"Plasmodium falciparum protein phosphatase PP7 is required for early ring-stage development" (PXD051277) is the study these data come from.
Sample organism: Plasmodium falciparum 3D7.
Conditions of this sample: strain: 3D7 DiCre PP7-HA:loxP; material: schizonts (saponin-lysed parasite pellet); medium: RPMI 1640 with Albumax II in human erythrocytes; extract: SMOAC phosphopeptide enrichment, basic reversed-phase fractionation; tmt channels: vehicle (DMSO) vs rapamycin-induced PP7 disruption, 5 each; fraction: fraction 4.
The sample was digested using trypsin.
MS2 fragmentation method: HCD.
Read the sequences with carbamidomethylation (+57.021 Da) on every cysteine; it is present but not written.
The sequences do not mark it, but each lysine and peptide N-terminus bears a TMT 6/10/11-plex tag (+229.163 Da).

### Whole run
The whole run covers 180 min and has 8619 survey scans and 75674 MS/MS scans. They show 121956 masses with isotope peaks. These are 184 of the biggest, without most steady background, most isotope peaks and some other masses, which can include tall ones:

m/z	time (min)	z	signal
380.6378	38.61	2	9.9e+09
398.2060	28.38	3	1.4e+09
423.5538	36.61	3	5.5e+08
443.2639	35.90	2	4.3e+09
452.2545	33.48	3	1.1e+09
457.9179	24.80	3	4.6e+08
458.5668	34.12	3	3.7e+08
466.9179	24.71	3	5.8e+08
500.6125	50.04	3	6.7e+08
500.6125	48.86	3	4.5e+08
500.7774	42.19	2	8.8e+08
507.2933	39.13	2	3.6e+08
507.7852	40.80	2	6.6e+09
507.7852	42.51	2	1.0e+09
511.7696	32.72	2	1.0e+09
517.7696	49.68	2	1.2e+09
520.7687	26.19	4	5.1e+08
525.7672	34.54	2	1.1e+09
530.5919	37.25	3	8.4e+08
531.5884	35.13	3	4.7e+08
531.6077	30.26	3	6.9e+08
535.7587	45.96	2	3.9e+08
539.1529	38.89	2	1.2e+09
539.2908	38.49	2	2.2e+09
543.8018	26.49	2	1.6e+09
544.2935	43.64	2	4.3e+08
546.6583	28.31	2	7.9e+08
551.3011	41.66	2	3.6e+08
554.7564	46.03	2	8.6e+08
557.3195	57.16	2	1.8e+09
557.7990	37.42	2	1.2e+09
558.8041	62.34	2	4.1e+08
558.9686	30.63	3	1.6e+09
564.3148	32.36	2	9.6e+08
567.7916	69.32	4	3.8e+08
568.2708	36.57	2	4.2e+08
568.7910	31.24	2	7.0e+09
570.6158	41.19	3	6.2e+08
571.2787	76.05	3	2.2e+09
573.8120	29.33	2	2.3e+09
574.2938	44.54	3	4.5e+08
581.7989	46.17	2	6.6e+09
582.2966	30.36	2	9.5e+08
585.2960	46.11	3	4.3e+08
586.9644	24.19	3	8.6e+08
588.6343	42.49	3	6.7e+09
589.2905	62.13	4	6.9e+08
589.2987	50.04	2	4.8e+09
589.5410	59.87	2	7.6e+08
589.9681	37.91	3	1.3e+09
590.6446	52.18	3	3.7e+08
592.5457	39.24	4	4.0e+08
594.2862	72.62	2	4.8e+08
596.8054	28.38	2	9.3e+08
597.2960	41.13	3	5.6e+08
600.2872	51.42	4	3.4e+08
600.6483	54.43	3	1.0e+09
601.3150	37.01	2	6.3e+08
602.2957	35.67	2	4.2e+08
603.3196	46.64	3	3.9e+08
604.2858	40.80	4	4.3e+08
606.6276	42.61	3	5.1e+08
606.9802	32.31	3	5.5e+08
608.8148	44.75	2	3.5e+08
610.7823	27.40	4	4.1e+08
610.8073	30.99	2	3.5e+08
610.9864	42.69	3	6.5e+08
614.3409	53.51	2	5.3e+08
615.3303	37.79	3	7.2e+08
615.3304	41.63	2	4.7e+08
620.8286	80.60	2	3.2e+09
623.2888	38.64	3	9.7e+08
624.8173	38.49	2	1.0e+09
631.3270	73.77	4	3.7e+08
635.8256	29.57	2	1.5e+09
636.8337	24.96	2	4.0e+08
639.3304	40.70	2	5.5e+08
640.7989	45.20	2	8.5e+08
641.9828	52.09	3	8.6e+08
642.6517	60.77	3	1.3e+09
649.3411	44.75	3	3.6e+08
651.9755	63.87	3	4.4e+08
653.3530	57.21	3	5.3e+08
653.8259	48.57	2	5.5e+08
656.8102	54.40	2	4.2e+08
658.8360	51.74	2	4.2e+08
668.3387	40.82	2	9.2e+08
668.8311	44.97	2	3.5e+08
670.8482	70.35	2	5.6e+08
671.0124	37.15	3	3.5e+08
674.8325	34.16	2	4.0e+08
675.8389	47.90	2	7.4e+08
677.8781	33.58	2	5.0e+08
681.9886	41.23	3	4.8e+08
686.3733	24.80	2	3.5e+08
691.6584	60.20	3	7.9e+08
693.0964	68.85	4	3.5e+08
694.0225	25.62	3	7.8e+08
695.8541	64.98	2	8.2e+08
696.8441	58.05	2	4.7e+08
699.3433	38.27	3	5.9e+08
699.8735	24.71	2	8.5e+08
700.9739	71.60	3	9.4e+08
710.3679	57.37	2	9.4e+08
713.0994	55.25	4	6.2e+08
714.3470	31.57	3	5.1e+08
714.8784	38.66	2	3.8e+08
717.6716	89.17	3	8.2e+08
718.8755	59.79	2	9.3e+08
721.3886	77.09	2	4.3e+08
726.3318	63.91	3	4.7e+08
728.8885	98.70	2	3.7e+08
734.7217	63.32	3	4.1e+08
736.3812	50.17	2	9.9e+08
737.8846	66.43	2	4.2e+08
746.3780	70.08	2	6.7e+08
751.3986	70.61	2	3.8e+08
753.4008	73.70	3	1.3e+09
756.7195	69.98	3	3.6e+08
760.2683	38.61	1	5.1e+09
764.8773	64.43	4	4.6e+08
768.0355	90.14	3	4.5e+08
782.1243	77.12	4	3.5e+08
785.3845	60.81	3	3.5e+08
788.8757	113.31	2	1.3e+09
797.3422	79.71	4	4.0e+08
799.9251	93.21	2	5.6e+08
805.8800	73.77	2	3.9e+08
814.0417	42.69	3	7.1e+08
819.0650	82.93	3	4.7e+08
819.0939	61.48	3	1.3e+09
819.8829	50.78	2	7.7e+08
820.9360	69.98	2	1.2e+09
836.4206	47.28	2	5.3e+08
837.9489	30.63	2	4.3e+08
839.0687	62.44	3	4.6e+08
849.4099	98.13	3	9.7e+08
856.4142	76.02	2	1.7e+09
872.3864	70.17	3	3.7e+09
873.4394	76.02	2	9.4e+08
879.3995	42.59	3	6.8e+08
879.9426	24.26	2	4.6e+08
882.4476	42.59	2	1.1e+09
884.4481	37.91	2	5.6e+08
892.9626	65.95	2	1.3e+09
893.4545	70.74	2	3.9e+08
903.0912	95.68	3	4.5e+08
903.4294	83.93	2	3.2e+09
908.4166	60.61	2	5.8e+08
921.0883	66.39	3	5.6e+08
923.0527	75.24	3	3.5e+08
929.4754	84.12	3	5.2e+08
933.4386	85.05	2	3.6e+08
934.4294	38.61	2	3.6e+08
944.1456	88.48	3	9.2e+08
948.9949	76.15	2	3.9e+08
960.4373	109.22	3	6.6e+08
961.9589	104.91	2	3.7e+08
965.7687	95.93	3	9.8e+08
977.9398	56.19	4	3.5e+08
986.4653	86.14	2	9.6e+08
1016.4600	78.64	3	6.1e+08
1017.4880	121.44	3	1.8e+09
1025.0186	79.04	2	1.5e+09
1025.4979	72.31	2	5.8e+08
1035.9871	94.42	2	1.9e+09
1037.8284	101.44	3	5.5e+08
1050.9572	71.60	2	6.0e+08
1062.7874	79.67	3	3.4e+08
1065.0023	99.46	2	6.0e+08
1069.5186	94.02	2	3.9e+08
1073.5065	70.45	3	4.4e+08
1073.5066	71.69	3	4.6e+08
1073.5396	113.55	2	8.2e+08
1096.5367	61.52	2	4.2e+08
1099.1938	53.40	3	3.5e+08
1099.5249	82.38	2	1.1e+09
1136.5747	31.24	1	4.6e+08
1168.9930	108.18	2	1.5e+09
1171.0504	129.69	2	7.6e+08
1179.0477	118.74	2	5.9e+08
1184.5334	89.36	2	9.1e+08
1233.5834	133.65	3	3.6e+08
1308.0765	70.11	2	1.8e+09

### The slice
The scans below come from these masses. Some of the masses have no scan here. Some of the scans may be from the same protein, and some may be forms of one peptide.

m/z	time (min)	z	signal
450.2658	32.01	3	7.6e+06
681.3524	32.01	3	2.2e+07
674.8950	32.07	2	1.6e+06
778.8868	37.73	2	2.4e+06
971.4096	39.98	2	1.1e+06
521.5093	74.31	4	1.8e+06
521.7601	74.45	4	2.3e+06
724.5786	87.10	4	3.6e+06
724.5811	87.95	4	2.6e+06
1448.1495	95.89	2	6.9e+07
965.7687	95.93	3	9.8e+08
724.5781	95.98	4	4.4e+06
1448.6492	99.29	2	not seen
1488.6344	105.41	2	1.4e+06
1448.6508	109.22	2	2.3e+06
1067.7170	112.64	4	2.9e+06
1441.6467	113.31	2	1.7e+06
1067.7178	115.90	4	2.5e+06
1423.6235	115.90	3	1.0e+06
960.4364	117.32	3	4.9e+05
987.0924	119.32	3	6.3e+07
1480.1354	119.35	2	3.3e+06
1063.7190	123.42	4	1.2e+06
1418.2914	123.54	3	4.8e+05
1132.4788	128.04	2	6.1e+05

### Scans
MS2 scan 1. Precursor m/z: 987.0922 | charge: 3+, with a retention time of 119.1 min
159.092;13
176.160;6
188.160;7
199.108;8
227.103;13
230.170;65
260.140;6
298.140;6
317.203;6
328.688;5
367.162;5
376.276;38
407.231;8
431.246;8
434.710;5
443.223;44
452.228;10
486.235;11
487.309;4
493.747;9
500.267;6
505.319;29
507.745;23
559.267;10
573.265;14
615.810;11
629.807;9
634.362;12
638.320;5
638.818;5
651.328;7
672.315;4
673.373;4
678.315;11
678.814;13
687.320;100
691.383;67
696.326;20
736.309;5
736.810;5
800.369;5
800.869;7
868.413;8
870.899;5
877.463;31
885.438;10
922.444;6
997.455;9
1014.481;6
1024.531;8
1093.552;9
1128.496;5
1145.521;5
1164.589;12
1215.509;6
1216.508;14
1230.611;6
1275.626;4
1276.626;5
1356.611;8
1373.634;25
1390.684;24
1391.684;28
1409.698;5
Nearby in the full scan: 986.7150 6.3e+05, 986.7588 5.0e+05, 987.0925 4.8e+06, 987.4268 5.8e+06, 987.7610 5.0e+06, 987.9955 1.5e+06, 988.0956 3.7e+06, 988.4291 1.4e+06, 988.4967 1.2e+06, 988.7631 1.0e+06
Labelled peaks: y1 376.276; y2 505.319; y3 634.362; y4 691.383; y5 877.463; y6 1024.531; b1 317.203; b2 431.246; b10 2+ 736.309; y2-H2O 487.309; y4-H2O 673.373; y7-H3PO4 1093.552; y8-H3PO4 1164.589; y10-H3PO4 1390.684; y15-H3PO4 2+ 997.455; b3-H3PO4 500.267; b4-H3PO4 2+ 328.688; b6-H3PO4 885.438; b6-H3PO4 2+ 443.223; b7-H3PO4 1014.481; b7-H3PO4 2+ 507.745; b8-H3PO4 1145.521; b8-H3PO4 2+ 573.265; b9-H3PO4 2+ 629.807; b10-H3PO4 1373.634; b10-H3PO4 2+ 687.320; b12-H3PO4 2+ 800.369; int(PE-CO) 199.108; int(PE) 227.103; int(PEA) 298.140; imm(W) 159.092; tag ion 230.170; b10 2+ 13C 736.810; b12-H3PO4 2+ 13C 800.869; y10-H3PO4 13C 1391.684
Ranking:
- SNS[+79.9663]RNDEMLDPEAS[+79.9663]FWGEEK, probability 0.98

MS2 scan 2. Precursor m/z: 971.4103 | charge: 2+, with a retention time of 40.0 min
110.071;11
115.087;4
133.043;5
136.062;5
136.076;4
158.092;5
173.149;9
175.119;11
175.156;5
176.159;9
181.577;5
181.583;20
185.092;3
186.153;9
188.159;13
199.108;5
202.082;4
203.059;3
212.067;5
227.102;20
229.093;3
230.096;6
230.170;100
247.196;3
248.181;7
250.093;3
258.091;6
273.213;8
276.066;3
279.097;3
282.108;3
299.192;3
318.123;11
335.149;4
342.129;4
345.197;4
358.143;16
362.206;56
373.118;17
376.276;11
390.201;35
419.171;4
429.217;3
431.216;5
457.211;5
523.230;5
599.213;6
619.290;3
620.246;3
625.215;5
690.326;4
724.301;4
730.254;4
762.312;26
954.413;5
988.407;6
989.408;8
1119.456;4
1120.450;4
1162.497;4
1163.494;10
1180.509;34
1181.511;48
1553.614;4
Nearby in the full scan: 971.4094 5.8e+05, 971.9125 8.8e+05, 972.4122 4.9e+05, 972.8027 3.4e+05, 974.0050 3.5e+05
Labelled peaks: y1 175.119; y2 335.149; y4 523.230; y6 724.301; y8 954.413; y10 1180.509; b1 390.201; b4 762.312; b6 988.407; b7 1119.456; y1-NH3 158.092; y2-NH3 318.123; y3-NH3 419.171; y5-NH3 620.246; y10-H2O 1162.497; a1 362.206; a3 619.290; int(DPE) 342.129; int(PEM) 358.143; int(PCD) 373.118; int(PEMV) 457.211; int(PCDPE) 599.213; int(PCDPEM) 730.254; imm(C(cam)) 133.043; tag ion 230.170; b7 13C 1120.450; y10 13C 1181.511
Ranking:
- CPCDPEMVSNSTCR, probability 0.99

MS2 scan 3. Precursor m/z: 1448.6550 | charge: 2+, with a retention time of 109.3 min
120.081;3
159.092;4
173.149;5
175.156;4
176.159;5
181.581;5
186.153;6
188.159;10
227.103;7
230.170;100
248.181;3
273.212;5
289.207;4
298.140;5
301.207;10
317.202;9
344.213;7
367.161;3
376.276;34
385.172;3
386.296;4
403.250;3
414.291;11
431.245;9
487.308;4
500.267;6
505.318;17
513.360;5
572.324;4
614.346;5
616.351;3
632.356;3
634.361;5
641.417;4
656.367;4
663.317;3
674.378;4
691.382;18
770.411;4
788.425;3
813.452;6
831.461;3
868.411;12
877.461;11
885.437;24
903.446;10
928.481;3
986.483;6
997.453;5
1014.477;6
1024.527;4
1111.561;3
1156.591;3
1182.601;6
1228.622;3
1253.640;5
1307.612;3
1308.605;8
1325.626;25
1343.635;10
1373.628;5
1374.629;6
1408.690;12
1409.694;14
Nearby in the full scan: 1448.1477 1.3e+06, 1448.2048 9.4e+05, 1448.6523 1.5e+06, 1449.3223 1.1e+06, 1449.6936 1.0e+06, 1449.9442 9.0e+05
Labelled peaks: y1 376.276; y2 505.318; y3 634.361; y4 691.382; y5 877.461; y6 1024.527; y7 1111.561; y8 1182.601; y10 1408.690; b1 317.202; b2 431.245; y2-H2O 487.308; y3-H2O 616.351; b3-H3PO4 500.267; b4-H3PO4 656.367; b5-H3PO4 770.411; b6-H3PO4 885.437; a1 289.207; a2 403.250; int(PEA) 298.140; int(PEAS) 385.172; imm(F) 120.081; imm(W) 159.092; tag ion 230.170; y10 13C 1409.694
Ranking:
- SNS[+79.9663]RNDEM[+15.9949]LDPEASFWGEEK at M+1, probability 0.98

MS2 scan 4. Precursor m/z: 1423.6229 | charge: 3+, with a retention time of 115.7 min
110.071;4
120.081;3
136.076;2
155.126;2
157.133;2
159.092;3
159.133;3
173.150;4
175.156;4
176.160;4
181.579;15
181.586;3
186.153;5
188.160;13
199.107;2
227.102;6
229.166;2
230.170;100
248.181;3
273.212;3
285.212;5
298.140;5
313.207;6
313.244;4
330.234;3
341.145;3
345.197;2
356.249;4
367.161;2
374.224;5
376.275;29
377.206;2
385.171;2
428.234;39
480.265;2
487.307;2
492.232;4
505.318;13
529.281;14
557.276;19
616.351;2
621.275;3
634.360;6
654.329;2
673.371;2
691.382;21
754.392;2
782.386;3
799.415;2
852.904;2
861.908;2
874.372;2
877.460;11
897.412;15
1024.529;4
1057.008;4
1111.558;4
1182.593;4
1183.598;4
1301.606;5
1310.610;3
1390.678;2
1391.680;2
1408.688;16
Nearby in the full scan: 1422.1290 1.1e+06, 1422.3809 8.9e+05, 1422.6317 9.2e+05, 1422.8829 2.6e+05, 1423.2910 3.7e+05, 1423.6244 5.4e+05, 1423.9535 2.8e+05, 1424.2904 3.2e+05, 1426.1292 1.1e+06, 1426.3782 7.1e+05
Labelled peaks: y1 376.275; y2 505.318; y3 634.360; y4 691.382; y5 877.460; y6 1024.529; y7 1111.558; y8 1182.593; y10 1408.688; b1 377.206; b2 492.232; b3 621.275; y2-H2O 487.307; y3-H2O 616.351; y4-H2O 673.371; y10-H2O 1390.678; b2-CH4SO 428.234; b3-CH4SO 557.276; b4-CH4SO 654.329; b5-CH4SO 782.386; b6-CH4SO 897.412; int(PEA) 298.140; int(PQD) 341.145; int(PEAS) 385.171; imm(F) 120.081; imm(Y) 136.076; imm(W) 159.092; tag ion 230.170; y8 13C 1183.598; y10-H2O 13C 1391.680
Ranking:
- M[+15.9949]DEPQDY[+79.9663]GKS[+79.9663]NSRNDEMLDPEASFWGEEK at M+1, probability 0.30
- M[+15.9949]DEPQDY[+79.9663]GKSNS[+79.9663]RNDEMLDPEASFWGEEK at M+1, probability 0.30
- M[+15.9949]DEPQDYGKS[+79.9663]NS[+79.9663]RNDEMLDPEASFWGEEK at M+1, probability 0.25
Positional isomers that this scan does not fully resolve.

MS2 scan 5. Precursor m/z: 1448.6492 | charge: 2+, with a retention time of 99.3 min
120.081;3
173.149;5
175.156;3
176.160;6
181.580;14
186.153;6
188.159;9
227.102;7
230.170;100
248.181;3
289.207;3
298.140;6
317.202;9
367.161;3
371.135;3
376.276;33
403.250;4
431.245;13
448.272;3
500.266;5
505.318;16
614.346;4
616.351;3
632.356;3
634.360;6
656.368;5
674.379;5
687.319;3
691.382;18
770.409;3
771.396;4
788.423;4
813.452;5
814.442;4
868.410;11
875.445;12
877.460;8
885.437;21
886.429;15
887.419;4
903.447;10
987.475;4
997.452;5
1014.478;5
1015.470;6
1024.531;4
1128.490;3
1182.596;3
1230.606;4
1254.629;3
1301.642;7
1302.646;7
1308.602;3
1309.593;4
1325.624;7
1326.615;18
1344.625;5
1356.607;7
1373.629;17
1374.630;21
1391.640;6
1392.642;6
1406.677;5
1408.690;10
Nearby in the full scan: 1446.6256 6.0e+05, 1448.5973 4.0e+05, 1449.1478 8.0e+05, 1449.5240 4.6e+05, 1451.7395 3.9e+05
Labelled peaks: y1 376.276; y2 505.318; y3 634.360; y4 691.382; y5 877.460; y6 1024.531; b1 317.202; b2 431.245; b4 674.379; b5 788.423; b6 903.447; b10 1391.640; y3-H2O 616.351; y10-H3PO4 1406.677; b3-H2O 500.266; b4-H2O 656.368; b5-H2O 770.409; b5-NH3 771.396; b6-H2O 885.437; b6-NH3 886.429; b7-H2O 1014.478; b7-NH3 1015.470; b10-H2O 1373.629; b10-H2O 2+ 687.319; a1 289.207; a2 403.250; imm(F) 120.081; tag ion 230.170; b10-H2O 13C 1374.630; b10 13C 1392.642
Ranking:
- SNSRNDEMLDP[+15.9949]EAS[+79.9663]FWGEEK at M+1, probability 0.90
- SNS[+79.9663]RNDEM[+15.9949]LDPEASFWGEEK at M+1, probability 0.05
Positional isomers that this scan does not fully resolve.

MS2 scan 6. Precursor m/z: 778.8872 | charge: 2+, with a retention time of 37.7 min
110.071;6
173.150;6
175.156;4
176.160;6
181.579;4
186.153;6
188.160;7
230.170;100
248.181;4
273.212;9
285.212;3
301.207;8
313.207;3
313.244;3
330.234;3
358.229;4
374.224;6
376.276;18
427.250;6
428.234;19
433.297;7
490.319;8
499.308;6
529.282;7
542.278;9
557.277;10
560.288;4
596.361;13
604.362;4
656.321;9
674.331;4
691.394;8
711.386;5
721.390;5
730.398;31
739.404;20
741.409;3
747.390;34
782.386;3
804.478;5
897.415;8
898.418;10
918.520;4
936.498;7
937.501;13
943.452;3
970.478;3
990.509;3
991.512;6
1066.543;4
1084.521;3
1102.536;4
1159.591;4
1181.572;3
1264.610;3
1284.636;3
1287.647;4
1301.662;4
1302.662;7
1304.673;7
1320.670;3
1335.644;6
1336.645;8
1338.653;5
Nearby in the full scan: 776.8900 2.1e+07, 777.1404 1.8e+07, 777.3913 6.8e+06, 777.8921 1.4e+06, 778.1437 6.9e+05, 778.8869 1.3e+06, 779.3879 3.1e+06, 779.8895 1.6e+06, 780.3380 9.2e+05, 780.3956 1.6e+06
Labelled peaks: y1 376.276; y2 433.297; y3 596.361; y4 711.386; y6 936.498; b2-CH4SO 428.234; b3-CH4SO 557.277; b5-CH4SO 782.386; b6-CH4SO 897.415; tag ion 230.170
Ranking:
- M[+15.9949]DEPQDYGK, probability 0.90

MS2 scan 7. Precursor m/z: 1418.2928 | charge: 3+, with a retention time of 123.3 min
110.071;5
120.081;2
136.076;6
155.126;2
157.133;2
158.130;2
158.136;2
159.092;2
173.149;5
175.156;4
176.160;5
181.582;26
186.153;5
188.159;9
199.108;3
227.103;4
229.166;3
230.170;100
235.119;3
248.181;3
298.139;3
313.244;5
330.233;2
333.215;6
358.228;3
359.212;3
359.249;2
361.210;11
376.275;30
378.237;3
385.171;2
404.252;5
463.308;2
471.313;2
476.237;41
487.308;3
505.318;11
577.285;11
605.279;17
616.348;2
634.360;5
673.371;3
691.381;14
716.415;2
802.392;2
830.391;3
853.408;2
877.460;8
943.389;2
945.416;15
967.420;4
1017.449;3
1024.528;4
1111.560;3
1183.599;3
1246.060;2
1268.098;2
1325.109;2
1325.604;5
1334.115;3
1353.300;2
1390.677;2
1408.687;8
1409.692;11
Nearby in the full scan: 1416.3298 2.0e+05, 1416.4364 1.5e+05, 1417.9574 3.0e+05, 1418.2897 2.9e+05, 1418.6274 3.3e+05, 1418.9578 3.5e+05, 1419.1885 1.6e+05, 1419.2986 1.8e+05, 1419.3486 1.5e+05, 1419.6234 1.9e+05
Labelled peaks: y1 376.275; y2 505.318; y3 634.360; y4 691.381; y5 877.460; y6 1024.528; y7 1111.560; y10 1408.687; b1 361.210; b2 476.237; b3 605.279; b5 830.391; b6 945.416; y1-NH3 359.249; y2-H2O 487.308; y3-H2O 616.348; y4-H2O 673.371; y10-H2O 1390.677; b11-H3PO4 2+ 853.408; a1 333.215; a3 577.285; a5 802.392; int(EP-CO) 199.108; int(EP) 227.103; int(PEA) 298.139; int(PEAS) 385.171; imm(F) 120.081; imm(Y) 136.076; imm(W) 159.092; tag ion 230.170; y10 13C 1409.692
Ranking:
- MDEPQDYGKS[+79.9663]NS[+79.9663]RNDEMLDPEASFWGEEK at M+1, probability 0.45
- MDEPQDY[+79.9663]GKS[+79.9663]NSRNDEMLDPEASFWGEEK at M+1, probability 0.30
- MDEPQDY[+79.9663]GKSNS[+79.9663]RNDEMLDPEASFWGEEK at M+1, probability 0.25
Positional isomers that this scan does not fully resolve.

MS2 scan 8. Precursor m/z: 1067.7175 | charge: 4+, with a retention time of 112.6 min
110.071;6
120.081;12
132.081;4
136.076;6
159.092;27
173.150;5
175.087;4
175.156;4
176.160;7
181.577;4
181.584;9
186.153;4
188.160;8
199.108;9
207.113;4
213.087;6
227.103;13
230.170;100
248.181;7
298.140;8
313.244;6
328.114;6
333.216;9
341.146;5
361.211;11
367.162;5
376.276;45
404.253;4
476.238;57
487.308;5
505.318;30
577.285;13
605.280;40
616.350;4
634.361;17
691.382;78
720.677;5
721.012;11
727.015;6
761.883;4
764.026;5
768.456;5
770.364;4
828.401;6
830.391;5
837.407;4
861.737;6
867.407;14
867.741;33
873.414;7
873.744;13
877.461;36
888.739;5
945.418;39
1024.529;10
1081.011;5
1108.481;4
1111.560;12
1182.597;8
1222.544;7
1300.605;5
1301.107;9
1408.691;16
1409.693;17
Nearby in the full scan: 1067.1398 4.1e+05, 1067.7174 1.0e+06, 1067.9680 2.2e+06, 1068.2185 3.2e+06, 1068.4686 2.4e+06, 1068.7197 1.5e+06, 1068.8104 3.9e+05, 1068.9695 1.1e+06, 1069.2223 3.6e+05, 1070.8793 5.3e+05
Against scan 1, the neutral mass is about 1308.59 Da heavier. Recurring here: that scan's y1, y2, y3, y4, y5 and y6.
Labelled peaks: y1 376.276; y2 505.318; y3 634.361; y4 691.382; y5 877.461; y6 1024.529; y7 1111.560; y8 1182.597; y10 1408.691; b1 361.211; b2 476.238; b3 605.280; b5 830.391; b6 945.418; b7 1108.481; b9 2+ 761.883; y2-H2O 487.308; y3-H2O 616.350; a1 333.216; a3 577.285; int(EP-CO) 199.108; int(DP) 213.087; int(EP) 227.103; int(PEA) 298.140; int(PQD) 341.146; imm(F) 120.081; imm(Y) 136.076; imm(W) 159.092; tag ion 230.170; y10 13C 1409.693
Ranking:
- MDEPQDYGKS[+79.9663]NS[+79.9663]RNDEM[+15.9949]LDPEASFWGEEK, probability 0.90

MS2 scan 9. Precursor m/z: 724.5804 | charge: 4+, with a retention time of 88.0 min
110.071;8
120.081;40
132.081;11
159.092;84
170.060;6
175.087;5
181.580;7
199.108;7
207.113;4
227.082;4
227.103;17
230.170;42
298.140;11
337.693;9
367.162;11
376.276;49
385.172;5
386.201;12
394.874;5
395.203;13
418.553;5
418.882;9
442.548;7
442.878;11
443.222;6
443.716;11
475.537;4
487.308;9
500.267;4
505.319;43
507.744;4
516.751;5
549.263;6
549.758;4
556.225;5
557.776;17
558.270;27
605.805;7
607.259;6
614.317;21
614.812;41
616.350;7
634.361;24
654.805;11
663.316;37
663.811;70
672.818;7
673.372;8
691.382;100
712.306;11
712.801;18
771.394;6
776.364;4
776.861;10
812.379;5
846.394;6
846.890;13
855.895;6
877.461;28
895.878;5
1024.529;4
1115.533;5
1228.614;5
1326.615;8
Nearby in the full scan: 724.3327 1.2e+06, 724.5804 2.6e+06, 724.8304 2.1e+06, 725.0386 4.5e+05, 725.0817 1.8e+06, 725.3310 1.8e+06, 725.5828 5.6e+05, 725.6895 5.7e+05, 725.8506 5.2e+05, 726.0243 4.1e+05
Labelled peaks: y1 376.276; y2 505.319; y3 634.361; y4 691.382; y5 877.461; y6 1024.529; y2-H2O 487.308; y3-H2O 616.350; y4-H2O 673.372; b3-H3PO4 500.267; b6-H3PO4 2+ 443.222; b7-H3PO4 2+ 507.744; int(PE-CO) 199.108; int(PE) 227.103; int(PEA) 298.140; int(PEAS) 385.172; imm(F) 120.081; imm(W) 159.092; tag ion 230.170
Ranking:
- SNS[+79.9663]RNDEM[+15.9949]LDPEASFWGEEK, probability 0.35
- S[+79.9663]NSRNDEM[+15.9949]LDPEASFWGEEK, probability 0.30
- SNSRNDEM[+15.9949]LDPEAS[+79.9663]FWGEEK, probability 0.25
Positional isomers that this scan does not fully resolve.

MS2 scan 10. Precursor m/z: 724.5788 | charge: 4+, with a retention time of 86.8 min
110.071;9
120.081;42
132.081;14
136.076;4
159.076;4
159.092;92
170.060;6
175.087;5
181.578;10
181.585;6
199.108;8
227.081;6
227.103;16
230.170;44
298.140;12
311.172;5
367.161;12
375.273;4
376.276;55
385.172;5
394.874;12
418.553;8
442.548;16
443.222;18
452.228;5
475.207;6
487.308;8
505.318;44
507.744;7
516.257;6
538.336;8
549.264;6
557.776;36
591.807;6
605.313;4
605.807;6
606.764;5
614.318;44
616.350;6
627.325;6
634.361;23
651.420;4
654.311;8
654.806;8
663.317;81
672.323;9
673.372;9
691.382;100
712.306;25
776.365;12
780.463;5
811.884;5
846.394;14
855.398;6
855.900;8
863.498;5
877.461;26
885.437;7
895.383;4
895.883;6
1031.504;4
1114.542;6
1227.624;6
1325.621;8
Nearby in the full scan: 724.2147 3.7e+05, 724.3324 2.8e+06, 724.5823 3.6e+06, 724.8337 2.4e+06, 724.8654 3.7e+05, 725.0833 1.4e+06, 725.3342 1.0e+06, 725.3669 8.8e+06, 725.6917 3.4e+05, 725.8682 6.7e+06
Labelled peaks: y1 376.276; y2 505.318; y3 634.361; y4 691.382; y5 877.461; y8 2+ 591.807; y2-H2O 487.308; y3-H2O 616.350; y4-H2O 673.372; b6-H3PO4 885.437; b6-H3PO4 2+ 443.222; b7-H3PO4 2+ 507.744; int(AS) 159.076; int(PE-CO) 199.108; int(PE) 227.103; int(PEA) 298.140; int(PEAS) 385.172; imm(F) 120.081; imm(W) 159.092; tag ion 230.170
Ranking:
- SNS[+79.9663]RNDEM[+15.9949]LDPEASFWGEEK, probability 0.45
- S[+79.9663]NSRNDEM[+15.9949]LDPEASFWGEEK, probability 0.45
Positional isomers that this scan does not fully resolve.

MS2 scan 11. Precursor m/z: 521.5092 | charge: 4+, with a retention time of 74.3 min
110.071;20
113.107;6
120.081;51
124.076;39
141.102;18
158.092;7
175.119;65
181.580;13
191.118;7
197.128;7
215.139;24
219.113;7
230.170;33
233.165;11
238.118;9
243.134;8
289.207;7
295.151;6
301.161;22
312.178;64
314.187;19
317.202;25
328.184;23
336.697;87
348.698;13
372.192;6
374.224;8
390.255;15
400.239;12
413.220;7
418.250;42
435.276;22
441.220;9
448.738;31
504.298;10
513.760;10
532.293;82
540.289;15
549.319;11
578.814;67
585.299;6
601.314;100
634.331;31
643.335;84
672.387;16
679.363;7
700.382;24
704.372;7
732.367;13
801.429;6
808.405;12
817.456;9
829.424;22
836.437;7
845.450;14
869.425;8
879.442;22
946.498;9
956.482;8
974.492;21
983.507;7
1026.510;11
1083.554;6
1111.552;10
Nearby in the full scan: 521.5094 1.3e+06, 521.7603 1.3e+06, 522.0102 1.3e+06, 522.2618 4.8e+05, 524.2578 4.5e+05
Labelled peaks: y1 175.119; y2 312.178; y3 441.220; y4 540.289; y5 2+ 348.698; y6 2+ 413.220; y7 2+ 448.738; y9 2+ 578.814; y10 2+ 643.335; b1 317.202; b2 418.250; b3 532.293; y1-NH3 158.092; y2-NH3 295.151; y5-NH3 679.363; y6-NH3 808.405; y7-NH3 879.442; y8-NH3 1026.510; y8-NH3 2+ 513.760; y10-H2O 2+ 634.331; b2-H2O 400.239; b4-H3PO4 601.314; b5-H3PO4 700.382; b6-H3PO4 829.424; a1 289.207; a2 390.255; a3 504.298; int(FA-CO) 191.118; int(EL-CO) 215.139; int(FA) 219.113; int(EL) 243.134; imm(H) 110.071; imm(F) 120.081; tag ion 230.170
Ranking:
- STNS[+79.9663]VELFAERVEHR, probability 0.99

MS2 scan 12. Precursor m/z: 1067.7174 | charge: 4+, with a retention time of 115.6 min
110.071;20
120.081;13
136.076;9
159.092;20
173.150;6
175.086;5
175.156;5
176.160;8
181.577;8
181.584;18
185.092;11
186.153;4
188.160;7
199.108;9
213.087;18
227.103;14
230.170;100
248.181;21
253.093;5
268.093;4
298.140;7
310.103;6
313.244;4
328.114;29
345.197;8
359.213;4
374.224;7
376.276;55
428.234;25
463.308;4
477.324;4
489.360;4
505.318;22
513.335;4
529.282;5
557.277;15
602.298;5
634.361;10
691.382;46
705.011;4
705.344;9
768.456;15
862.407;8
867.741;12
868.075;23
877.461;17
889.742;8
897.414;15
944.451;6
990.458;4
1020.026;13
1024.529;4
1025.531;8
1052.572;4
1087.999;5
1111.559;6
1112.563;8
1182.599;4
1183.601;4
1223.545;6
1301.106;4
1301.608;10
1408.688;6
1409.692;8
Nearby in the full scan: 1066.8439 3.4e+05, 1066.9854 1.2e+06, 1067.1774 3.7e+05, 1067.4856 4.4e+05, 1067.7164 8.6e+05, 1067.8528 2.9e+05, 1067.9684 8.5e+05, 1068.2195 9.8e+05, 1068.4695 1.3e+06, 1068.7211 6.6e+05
Labelled peaks: y1 376.276; y2 505.318; y3 634.361; y4 691.382; y5 877.461; y6 1024.529; y7 1111.559; y8 1182.599; y10 1408.688; b2-CH4SO 428.234; b3-CH4SO 557.277; b6-CH4SO 897.414; int(PEA) 298.140; imm(F) 120.081; imm(Y) 136.076; imm(W) 159.092; tag ion 230.170; y7 13C 1112.563; y8 13C 1183.601; y10 13C 1409.692
Ranking:
- M[+15.9949]DEPQDY[+79.9663]GKSNS[+79.9663]RNDEMLDPEASFWGEEK, probability 0.30
- M[+15.9949]DEPQDY[+79.9663]GKS[+79.9663]NSRNDEMLDPEASFWGEEK, probability 0.30
- M[+15.9949]DEPQDYGKS[+79.9663]NS[+79.9663]RNDEMLDPEASFWGEEK, probability 0.25
- MDEPQDY[+79.9663]GKS[+79.9663]NSRNDEM[+15.9949]LDPEASFWGEEK, probability 0.05
Positional isomers that this scan does not fully resolve.

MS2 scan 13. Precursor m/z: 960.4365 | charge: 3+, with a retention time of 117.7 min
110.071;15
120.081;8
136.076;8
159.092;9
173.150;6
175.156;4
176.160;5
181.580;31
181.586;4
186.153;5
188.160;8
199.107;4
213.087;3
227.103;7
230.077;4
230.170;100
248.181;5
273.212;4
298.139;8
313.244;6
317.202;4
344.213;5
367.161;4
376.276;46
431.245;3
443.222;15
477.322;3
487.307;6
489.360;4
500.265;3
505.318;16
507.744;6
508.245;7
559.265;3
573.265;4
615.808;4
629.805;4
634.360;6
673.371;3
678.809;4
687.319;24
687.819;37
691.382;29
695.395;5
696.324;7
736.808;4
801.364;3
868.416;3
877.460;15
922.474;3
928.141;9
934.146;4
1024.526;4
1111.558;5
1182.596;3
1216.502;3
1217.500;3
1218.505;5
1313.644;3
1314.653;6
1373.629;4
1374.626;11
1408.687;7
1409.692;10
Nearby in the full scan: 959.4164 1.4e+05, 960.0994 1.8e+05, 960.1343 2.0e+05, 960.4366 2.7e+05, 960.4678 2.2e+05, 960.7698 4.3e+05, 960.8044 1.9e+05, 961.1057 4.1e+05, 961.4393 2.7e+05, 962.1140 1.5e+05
Against scan 1, this peptide measures about 79.97 Da lighter. The peaks in common include that scan's b1, b2, y1, y2, y3, y4, y5 and y6.
Labelled peaks: y1 376.276; y2 505.318; y3 634.360; y4 691.382; y5 877.460; y6 1024.526; y7 1111.558; y8 1182.596; y10 1408.687; b1 317.202; b2 431.245; y2-H2O 487.307; y4-H2O 673.371; b3-H3PO4 500.265; b6-H3PO4 2+ 443.222; b7-H3PO4 2+ 507.744; b8-H3PO4 2+ 573.265; b9-H3PO4 2+ 629.805; b10-H3PO4 1373.629; b10-H3PO4 2+ 687.319; int(PEA) 298.139; imm(F) 120.081; imm(W) 159.092; tag ion 230.170; b7-H3PO4 2+ 13C 508.245; b10-H3PO4 2+ 13C 687.819; y10 13C 1409.692
Ranking:
- SNS[+79.9663]RNDEMLDPEASFWGEEK, probability 0.99

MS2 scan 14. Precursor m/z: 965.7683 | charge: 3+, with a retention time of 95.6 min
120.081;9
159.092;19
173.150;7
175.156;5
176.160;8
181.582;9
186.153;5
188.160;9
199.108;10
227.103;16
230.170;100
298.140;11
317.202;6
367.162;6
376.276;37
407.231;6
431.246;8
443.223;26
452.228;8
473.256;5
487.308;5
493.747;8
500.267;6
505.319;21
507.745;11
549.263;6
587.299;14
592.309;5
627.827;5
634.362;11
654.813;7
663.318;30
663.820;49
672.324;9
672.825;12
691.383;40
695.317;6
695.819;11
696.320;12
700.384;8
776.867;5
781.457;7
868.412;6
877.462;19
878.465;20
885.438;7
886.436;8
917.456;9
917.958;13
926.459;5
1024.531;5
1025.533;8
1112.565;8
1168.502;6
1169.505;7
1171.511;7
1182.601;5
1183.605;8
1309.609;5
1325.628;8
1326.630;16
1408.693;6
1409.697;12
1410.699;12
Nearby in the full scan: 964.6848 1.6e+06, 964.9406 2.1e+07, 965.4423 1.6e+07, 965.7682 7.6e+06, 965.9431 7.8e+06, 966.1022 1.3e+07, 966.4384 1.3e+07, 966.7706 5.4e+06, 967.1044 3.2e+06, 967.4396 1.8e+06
Against scan 13, the neutral mass is about 16.00 Da heavier. Shared peaks include scan 13's y1, y2, y3, y4, y5, y6, y8 and y10.
Labelled peaks: y1 376.276; y2 505.319; y3 634.362; y4 691.383; y5 877.462; y6 1024.531; y8 1182.601; y10 1408.693; b1 317.202; b2 431.246; y2-H2O 487.308; b3-H3PO4 500.267; b6-H3PO4 885.438; b6-H3PO4 2+ 443.223; b7-H3PO4 2+ 507.745; b10-H3PO4 2+ 695.317; int(PEA) 298.140; imm(F) 120.081; imm(W) 159.092; tag ion 230.170; y5 13C 878.465; b6-H3PO4 13C 886.436
Ranking:
- SNS[+79.9663]RNDEM[+15.9949]LDPEASFWGEEK, probability 0.99

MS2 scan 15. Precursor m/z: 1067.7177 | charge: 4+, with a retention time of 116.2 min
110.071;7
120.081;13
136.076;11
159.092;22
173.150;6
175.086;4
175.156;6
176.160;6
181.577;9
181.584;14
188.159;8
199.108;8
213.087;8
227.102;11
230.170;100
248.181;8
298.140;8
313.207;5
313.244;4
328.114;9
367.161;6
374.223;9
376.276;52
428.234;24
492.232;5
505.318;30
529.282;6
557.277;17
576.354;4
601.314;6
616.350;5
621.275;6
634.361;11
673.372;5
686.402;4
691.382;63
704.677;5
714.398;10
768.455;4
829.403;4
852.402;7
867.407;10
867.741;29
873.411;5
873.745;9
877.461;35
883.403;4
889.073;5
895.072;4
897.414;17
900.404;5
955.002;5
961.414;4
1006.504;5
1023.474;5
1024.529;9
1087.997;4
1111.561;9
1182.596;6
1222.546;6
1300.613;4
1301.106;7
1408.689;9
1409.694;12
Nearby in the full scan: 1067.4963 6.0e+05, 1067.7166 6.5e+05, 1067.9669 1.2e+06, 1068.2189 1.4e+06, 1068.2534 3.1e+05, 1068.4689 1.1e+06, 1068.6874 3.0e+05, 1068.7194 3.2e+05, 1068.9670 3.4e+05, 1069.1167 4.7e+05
Labelled peaks: y1 376.276; y2 505.318; y3 634.361; y4 691.382; y5 877.461; y6 1024.529; y7 1111.561; y8 1182.596; y10 1408.689; b2 492.232; b3 621.275; b6 961.414; y3-H2O 616.350; y4-H2O 673.372; b2-CH4SO 428.234; b3-CH4SO 557.277; b6-CH4SO 897.414; int(PEA) 298.140; imm(F) 120.081; imm(Y) 136.076; imm(W) 159.092; tag ion 230.170; y10 13C 1409.694
Ranking:
- M[+15.9949]DEPQDY[+79.9663]GKSNS[+79.9663]RNDEMLDPEASFWGEEK, probability 0.30
- M[+15.9949]DEPQDY[+79.9663]GKS[+79.9663]NSRNDEMLDPEASFWGEEK, probability 0.30
- M[+15.9949]DEPQDYGKS[+79.9663]NS[+79.9663]RNDEMLDPEASFWGEEK, probability 0.25
Positional isomers that this scan does not fully resolve.

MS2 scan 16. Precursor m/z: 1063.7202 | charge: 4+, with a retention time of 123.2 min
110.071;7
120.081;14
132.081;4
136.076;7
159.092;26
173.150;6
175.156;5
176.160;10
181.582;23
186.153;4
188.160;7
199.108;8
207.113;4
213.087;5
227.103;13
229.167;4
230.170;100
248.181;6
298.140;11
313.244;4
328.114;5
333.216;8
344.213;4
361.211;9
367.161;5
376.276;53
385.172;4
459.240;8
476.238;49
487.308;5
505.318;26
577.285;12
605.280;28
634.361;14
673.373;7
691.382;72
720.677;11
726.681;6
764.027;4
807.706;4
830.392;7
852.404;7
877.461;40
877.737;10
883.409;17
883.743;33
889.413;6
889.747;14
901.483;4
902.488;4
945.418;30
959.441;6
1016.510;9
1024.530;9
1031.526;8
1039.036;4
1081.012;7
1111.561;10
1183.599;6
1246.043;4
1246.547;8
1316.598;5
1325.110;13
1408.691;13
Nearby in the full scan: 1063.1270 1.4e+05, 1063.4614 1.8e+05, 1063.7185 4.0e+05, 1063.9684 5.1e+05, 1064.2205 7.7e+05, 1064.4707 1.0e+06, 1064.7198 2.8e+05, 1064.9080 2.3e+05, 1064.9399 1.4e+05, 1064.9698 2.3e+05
Labelled peaks: y1 376.276; y2 505.318; y3 634.361; y4 691.382; y5 877.461; y6 1024.530; y7 1111.561; y10 1408.691; b1 361.211; b2 476.238; b3 605.280; b5 830.392; b6 945.418; y2-H2O 487.308; y4-H2O 673.373; a1 333.216; a3 577.285; int(EP-CO) 199.108; int(DP) 213.087; int(EP) 227.103; int(PEA) 298.140; int(PEAS) 385.172; imm(F) 120.081; imm(Y) 136.076; imm(W) 159.092; tag ion 230.170
Ranking:
- MDEPQDYGKS[+79.9663]NS[+79.9663]RNDEMLDPEASFWGEEK, probability 0.35
- MDEPQDY[+79.9663]GKS[+79.9663]NSRNDEMLDPEASFWGEEK, probability 0.25
- MDEPQDY[+79.9663]GKSNS[+79.9663]RNDEMLDPEASFWGEEK, probability 0.25
Positional isomers that this scan does not fully resolve.

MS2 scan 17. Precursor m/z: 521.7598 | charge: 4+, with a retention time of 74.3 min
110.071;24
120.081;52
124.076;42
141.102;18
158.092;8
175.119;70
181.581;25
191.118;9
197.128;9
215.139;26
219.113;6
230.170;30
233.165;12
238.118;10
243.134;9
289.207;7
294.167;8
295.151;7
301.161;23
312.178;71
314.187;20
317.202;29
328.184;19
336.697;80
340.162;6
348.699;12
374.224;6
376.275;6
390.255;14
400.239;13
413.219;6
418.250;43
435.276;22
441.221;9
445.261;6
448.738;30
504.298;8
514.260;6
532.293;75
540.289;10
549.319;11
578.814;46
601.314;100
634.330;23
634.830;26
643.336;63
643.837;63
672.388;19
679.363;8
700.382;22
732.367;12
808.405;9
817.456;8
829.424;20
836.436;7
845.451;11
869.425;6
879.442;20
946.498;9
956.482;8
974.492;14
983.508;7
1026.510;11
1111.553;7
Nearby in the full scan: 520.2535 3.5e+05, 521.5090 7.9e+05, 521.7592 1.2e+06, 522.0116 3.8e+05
Labelled peaks: y1 175.119; y2 312.178; y3 441.221; y4 540.289; y5 2+ 348.699; y6 2+ 413.219; y7 2+ 448.738; y9 2+ 578.814; y10 2+ 643.336; b1 317.202; b2 418.250; b3 532.293; y1-NH3 158.092; y2-H2O 294.167; y2-NH3 295.151; y5-NH3 679.363; y6-NH3 808.405; y7-NH3 879.442; y8-NH3 1026.510; y10-H2O 2+ 634.330; b2-H2O 400.239; b4-H3PO4 601.314; b5-H3PO4 700.382; b6-H3PO4 829.424; a1 289.207; a2 390.255; a3 504.298; int(FA-CO) 191.118; int(EL-CO) 215.139; int(FA) 219.113; int(EL) 243.134; int(ERVE) 514.260; imm(H) 110.071; imm(F) 120.081; tag ion 230.170; y10-H2O 2+ 13C 634.830; y10 2+ 13C 643.837
Ranking:
- STNS[+79.9663]VELFAERVEHR at M+1, probability 0.99

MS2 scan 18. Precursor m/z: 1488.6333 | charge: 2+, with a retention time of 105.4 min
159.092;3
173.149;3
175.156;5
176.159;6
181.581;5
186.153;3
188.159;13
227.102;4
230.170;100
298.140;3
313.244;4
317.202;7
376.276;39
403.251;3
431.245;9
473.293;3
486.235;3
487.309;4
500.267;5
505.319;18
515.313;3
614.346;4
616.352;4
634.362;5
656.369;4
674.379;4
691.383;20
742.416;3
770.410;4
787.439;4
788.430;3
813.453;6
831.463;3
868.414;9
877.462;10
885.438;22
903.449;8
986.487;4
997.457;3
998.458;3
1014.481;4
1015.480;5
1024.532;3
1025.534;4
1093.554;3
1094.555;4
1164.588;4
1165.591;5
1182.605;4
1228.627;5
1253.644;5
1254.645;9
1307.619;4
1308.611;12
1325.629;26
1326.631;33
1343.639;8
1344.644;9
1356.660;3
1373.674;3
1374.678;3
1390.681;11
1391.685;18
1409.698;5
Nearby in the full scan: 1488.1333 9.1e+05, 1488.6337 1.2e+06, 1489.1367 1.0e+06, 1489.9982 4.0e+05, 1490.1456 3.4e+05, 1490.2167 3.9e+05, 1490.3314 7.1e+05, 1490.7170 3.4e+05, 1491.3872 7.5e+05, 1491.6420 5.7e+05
Labelled peaks: y1 376.276; y2 505.319; y3 634.362; y4 691.383; y5 877.462; y6 1024.532; b1 317.202; b2 431.245; y2-H2O 487.309; y3-H2O 616.352; y7-H3PO4 1093.554; y8-H3PO4 1164.588; y10-H3PO4 1390.681; b3-H3PO4 500.267; b4-H3PO4 656.369; b5-H3PO4 770.410; b6-H3PO4 885.438; b7-H3PO4 1014.481; a2 403.251; int(PEA) 298.140; imm(W) 159.092; tag ion 230.170; b7-H3PO4 13C 1015.480; y6 13C 1025.534; y7-H3PO4 13C 1094.555; y8-H3PO4 13C 1165.591; y10-H3PO4 13C 1391.685
Ranking:
- SNS[+79.9663]RNDEM[+15.9949]LDPEAS[+79.9663]FWGEEK at M+1, probability 0.98

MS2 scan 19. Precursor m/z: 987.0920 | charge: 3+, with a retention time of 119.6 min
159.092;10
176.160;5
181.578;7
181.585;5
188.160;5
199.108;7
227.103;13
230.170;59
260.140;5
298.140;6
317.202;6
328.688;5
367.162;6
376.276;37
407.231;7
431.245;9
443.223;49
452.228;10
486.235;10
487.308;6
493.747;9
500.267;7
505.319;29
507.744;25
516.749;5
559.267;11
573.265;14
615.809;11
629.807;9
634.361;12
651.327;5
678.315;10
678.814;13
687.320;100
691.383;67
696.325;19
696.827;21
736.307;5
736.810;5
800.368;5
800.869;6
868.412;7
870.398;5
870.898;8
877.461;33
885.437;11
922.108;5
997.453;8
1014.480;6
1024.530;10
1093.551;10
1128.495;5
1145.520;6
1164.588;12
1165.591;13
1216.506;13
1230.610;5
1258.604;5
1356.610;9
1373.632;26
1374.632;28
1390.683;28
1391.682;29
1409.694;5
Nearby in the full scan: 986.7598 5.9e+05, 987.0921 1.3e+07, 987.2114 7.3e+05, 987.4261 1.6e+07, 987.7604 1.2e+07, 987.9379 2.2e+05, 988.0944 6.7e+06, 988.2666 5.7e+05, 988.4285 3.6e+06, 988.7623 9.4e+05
The same precursor as scan 1. Recurring here: that scan's b2, b10 2+, y1, y2, y3, y4, y5 and y6.
Labelled peaks: y1 376.276; y2 505.319; y3 634.361; y4 691.383; y5 877.461; y6 1024.530; b1 317.202; b2 431.245; b10 2+ 736.307; y2-H2O 487.308; y7-H3PO4 1093.551; y8-H3PO4 1164.588; y10-H3PO4 1390.683; y15-H3PO4 2+ 997.453; b3-H3PO4 500.267; b4-H3PO4 2+ 328.688; b6-H3PO4 885.437; b6-H3PO4 2+ 443.223; b7-H3PO4 1014.480; b7-H3PO4 2+ 507.744; b8-H3PO4 1145.520; b8-H3PO4 2+ 573.265; b9-H3PO4 1258.604; b9-H3PO4 2+ 629.807; b10-H3PO4 1373.632; b10-H3PO4 2+ 687.320; b12-H3PO4 2+ 800.368; int(PE-CO) 199.108; int(PE) 227.103; int(PEA) 298.140; imm(W) 159.092; tag ion 230.170; b10 2+ 13C 736.810; b12-H3PO4 2+ 13C 800.869; y8-H3PO4 13C 1165.591; b10-H3PO4 13C 1374.632; y10-H3PO4 13C 1391.682
Ranking:
- SNS[+79.9663]RNDEMLDPEAS[+79.9663]FWGEEK, probability 0.98

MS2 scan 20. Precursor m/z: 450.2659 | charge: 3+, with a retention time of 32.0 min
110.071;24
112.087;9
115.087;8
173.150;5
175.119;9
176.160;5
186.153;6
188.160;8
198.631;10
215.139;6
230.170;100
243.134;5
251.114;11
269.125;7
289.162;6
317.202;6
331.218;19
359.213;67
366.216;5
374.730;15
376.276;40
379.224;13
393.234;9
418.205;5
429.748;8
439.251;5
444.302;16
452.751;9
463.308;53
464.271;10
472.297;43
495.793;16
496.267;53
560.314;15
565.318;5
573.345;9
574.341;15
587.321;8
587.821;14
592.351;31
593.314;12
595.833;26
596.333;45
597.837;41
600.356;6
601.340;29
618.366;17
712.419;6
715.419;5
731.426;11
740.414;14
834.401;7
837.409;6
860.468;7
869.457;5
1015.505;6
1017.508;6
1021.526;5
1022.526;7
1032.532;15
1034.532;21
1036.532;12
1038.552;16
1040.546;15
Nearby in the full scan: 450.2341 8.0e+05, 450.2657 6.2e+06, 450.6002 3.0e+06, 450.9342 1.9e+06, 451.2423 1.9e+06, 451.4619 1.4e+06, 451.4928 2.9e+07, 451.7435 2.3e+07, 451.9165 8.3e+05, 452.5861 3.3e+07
Labelled peaks: y1 376.276; y2 463.308; y3 592.351; y4 2+ 374.730; y5 2+ 439.251; y6 2+ 495.793; b1 359.213; b2 472.297; b3 601.340; b4 2+ 379.224; y3-H2O 574.341; y4-NH3 731.426; y4-NH3 2+ 366.216; y5-NH3 860.468; b4-NH3 740.414; b5-NH3 869.457; a1 331.218; a2 444.302; a3 573.345; imm(R-NH3) 112.087; tag ion 230.170
Ranking:
- EIERESK, probability 0.99

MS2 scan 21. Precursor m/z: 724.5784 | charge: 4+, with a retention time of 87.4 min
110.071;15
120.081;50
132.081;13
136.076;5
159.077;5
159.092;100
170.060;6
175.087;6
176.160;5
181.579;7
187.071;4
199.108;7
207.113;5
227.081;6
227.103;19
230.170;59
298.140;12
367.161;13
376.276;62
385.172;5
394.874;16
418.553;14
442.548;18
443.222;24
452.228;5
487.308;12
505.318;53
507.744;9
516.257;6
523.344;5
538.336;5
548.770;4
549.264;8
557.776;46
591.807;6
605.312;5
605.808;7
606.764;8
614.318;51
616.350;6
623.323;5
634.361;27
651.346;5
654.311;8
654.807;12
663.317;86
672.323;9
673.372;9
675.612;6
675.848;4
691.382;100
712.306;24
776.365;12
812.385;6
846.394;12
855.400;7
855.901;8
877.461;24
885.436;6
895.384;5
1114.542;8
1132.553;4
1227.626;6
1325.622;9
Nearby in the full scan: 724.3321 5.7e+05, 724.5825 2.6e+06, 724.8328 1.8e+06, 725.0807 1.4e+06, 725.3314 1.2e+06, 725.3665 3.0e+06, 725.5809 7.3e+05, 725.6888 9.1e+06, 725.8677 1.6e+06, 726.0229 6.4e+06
Labelled peaks: y1 376.276; y2 505.318; y3 634.361; y4 691.382; y5 877.461; y8 2+ 591.807; y2-H2O 487.308; y3-H2O 616.350; y4-H2O 673.372; b6-H3PO4 885.436; b6-H3PO4 2+ 443.222; b7-H3PO4 2+ 507.744; int(AS) 159.077; int(GE) 187.071; int(PE-CO) 199.108; int(PE) 227.103; int(PEA) 298.140; int(PEAS) 385.172; imm(F) 120.081; imm(W) 159.092; tag ion 230.170
Ranking:
- SNS[+79.9663]RNDEM[+15.9949]LDPEASFWGEEK, probability 0.45
- S[+79.9663]NSRNDEM[+15.9949]LDPEASFWGEEK, probability 0.45
Positional isomers that this scan does not fully resolve.

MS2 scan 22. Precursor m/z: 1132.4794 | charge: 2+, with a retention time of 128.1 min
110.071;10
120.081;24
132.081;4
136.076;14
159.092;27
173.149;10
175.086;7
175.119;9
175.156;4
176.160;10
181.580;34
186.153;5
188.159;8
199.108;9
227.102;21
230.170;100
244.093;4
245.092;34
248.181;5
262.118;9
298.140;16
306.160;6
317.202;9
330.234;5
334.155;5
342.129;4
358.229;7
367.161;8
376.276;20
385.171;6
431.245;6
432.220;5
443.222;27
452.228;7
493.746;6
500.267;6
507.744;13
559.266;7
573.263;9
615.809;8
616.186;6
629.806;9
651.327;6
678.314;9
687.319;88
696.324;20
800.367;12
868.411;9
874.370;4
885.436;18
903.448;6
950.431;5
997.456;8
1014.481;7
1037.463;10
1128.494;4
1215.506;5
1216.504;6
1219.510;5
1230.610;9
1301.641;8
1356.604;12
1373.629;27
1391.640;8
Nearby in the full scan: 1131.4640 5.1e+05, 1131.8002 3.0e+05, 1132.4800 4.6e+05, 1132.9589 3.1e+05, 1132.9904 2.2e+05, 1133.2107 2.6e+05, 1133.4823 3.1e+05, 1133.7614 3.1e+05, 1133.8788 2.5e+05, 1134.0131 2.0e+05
Against scan 13, this peptide measures about 615.34 Da lighter. The peaks in common include scan 13's b1 and b2. Shifted by that mass: that scan's y5 to 262.118 (y2 here).
Labelled peaks: y2 262.118; b1 317.202; b2 431.245; b9 1356.604; b3-H3PO4 500.267; b6-H3PO4 885.436; b7-H3PO4 1014.481; b8-H3PO4 2+ 573.263; b9-H3PO4 2+ 629.806; b10-H3PO4 1373.629; b10-H3PO4 2+ 687.319; b12-H3PO4 2+ 800.367; int(PEA) 298.140; int(DPE) 342.129; int(PEAS) 385.171; imm(F) 120.081; imm(W) 159.092; tag ion 230.170
Ranking:
- SNS[+79.9663]RNDEMLDPEASFWG, probability 0.75

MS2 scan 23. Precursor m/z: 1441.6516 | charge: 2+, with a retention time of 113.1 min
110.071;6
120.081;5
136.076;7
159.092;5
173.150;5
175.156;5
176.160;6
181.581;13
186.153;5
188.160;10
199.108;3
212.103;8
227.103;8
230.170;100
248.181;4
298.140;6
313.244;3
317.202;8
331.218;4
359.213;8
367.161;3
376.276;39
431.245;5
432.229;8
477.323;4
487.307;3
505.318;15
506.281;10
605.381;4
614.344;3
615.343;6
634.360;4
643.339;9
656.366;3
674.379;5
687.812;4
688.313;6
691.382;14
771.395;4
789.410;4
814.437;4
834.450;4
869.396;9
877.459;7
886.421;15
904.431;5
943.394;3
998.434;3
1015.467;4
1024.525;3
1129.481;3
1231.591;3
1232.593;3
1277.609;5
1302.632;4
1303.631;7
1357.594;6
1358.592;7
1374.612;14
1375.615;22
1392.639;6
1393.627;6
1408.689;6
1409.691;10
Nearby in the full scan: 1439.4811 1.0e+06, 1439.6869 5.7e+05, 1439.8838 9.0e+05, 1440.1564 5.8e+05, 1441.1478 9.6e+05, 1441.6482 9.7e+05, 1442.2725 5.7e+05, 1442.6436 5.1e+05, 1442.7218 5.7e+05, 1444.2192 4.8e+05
Labelled peaks: y1 376.276; y2 505.318; y3 634.360; y4 691.382; y5 877.459; y6 1024.525; y10 1408.689; b1 317.202; y2-H2O 487.307; int(PEA) 298.140; imm(F) 120.081; imm(W) 159.092; tag ion 230.170
Ranking:
- STS[+79.9663]RNDEM[+15.9949]LDPEASFWGEEK, probability 0.50
- ST[+79.9663]SRNDEM[+15.9949]LDPEASFWGEEK, probability 0.30
- S[+79.9663]TSRNDEM[+15.9949]LDPEASFWGEEK, probability 0.05
Positional isomers that this scan does not fully resolve.

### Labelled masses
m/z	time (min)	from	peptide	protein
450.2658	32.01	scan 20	EIERESK	Apical membrane antigen 1 (Q7KQK5)
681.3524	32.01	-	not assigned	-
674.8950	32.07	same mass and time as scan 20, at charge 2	EIERESK	Apical membrane antigen 1 (Q7KQK5)
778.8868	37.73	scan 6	M[+15.9949]DEPQDYGK	Apical membrane antigen 1 (Q7KQK5)
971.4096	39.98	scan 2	CPCDPEMVSNSTCR	Apical membrane antigen 1 (Q7KQK5)
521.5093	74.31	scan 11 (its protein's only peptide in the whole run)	STNS[+79.9663]VELFAERVEHR	40S ribosomal protein S3 (Q8IKH8) (rests on one peptide)
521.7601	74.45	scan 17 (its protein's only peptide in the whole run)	STNS[+79.9663]VELFAERVEHR at M+1	40S ribosomal protein S3 (Q8IKH8) (rests on one peptide)
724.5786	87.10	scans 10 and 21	SNS[+79.9663]RNDEM[+15.9949]LDPEASFWGEEK (site uncertain)	Apical membrane antigen 1 (Q7KQK5)
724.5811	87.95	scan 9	SNS[+79.9663]RNDEM[+15.9949]LDPEASFWGEEK (site uncertain)	Apical membrane antigen 1 (Q7KQK5)
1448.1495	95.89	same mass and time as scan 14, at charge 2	SNS[+79.9663]RNDEM[+15.9949]LDPEASFWGEEK	Apical membrane antigen 1 (Q7KQK5)
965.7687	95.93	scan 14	SNS[+79.9663]RNDEM[+15.9949]LDPEASFWGEEK	Apical membrane antigen 1 (Q7KQK5)
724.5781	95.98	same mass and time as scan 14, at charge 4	SNS[+79.9663]RNDEM[+15.9949]LDPEASFWGEEK	Apical membrane antigen 1 (Q7KQK5)
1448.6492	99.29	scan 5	SNSRNDEMLDP[+15.9949]EAS[+79.9663]FWGEEK at M+1 (site uncertain)	Apical membrane antigen 1 (Q7KQK5)
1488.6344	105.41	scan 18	SNS[+79.9663]RNDEM[+15.9949]LDPEAS[+79.9663]FWGEEK at M+1	Apical membrane antigen 1 (Q7KQK5)
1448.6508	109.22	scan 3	SNS[+79.9663]RNDEM[+15.9949]LDPEASFWGEEK at M+1	Apical membrane antigen 1 (Q7KQK5)
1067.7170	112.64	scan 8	MDEPQDYGKS[+79.9663]NS[+79.9663]RNDEM[+15.9949]LDPEASFWGEEK	Apical membrane antigen 1 (Q7KQK5)
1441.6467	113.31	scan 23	STS[+79.9663]RNDEM[+15.9949]LDPEASFWGEEK (site uncertain)	a variant or close relative of Apical membrane antigen 1 (Q7KQK5)
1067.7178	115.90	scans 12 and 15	M[+15.9949]DEPQDY[+79.9663]GKSNS[+79.9663]RNDEMLDPEASFWGEEK (site uncertain)	Apical membrane antigen 1 (Q7KQK5)
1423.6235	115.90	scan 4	M[+15.9949]DEPQDY[+79.9663]GKS[+79.9663]NSRNDEMLDPEASFWGEEK at M+1 (site uncertain)	Apical membrane antigen 1 (Q7KQK5)
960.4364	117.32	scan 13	SNS[+79.9663]RNDEMLDPEASFWGEEK	Apical membrane antigen 1 (Q7KQK5)
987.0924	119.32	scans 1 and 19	SNS[+79.9663]RNDEMLDPEAS[+79.9663]FWGEEK	Apical membrane antigen 1 (Q7KQK5)
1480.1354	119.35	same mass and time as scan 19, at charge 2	SNS[+79.9663]RNDEMLDPEAS[+79.9663]FWGEEK	Apical membrane antigen 1 (Q7KQK5)
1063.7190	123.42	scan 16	MDEPQDYGKS[+79.9663]NS[+79.9663]RNDEMLDPEASFWGEEK (site uncertain)	Apical membrane antigen 1 (Q7KQK5)
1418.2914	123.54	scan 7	MDEPQDYGKS[+79.9663]NS[+79.9663]RNDEMLDPEASFWGEEK at M+1 (site uncertain)	Apical membrane antigen 1 (Q7KQK5)
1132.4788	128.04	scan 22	SNS[+79.9663]RNDEMLDPEASFWG (uncertain)	Apical membrane antigen 1 (Q7KQK5), if the peptide is right

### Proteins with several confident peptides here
- Scans 1, 2, 3, 4, 5, 6, 7, 8, 9, 10, 12, 13, 14, 15, 16, 18, 19, 20, 21 and 23: 6 peptides of Apical membrane antigen 1 (PF3D7_1133400, Q7KQK5) or of its close relatives. Scan 22 may belong here too.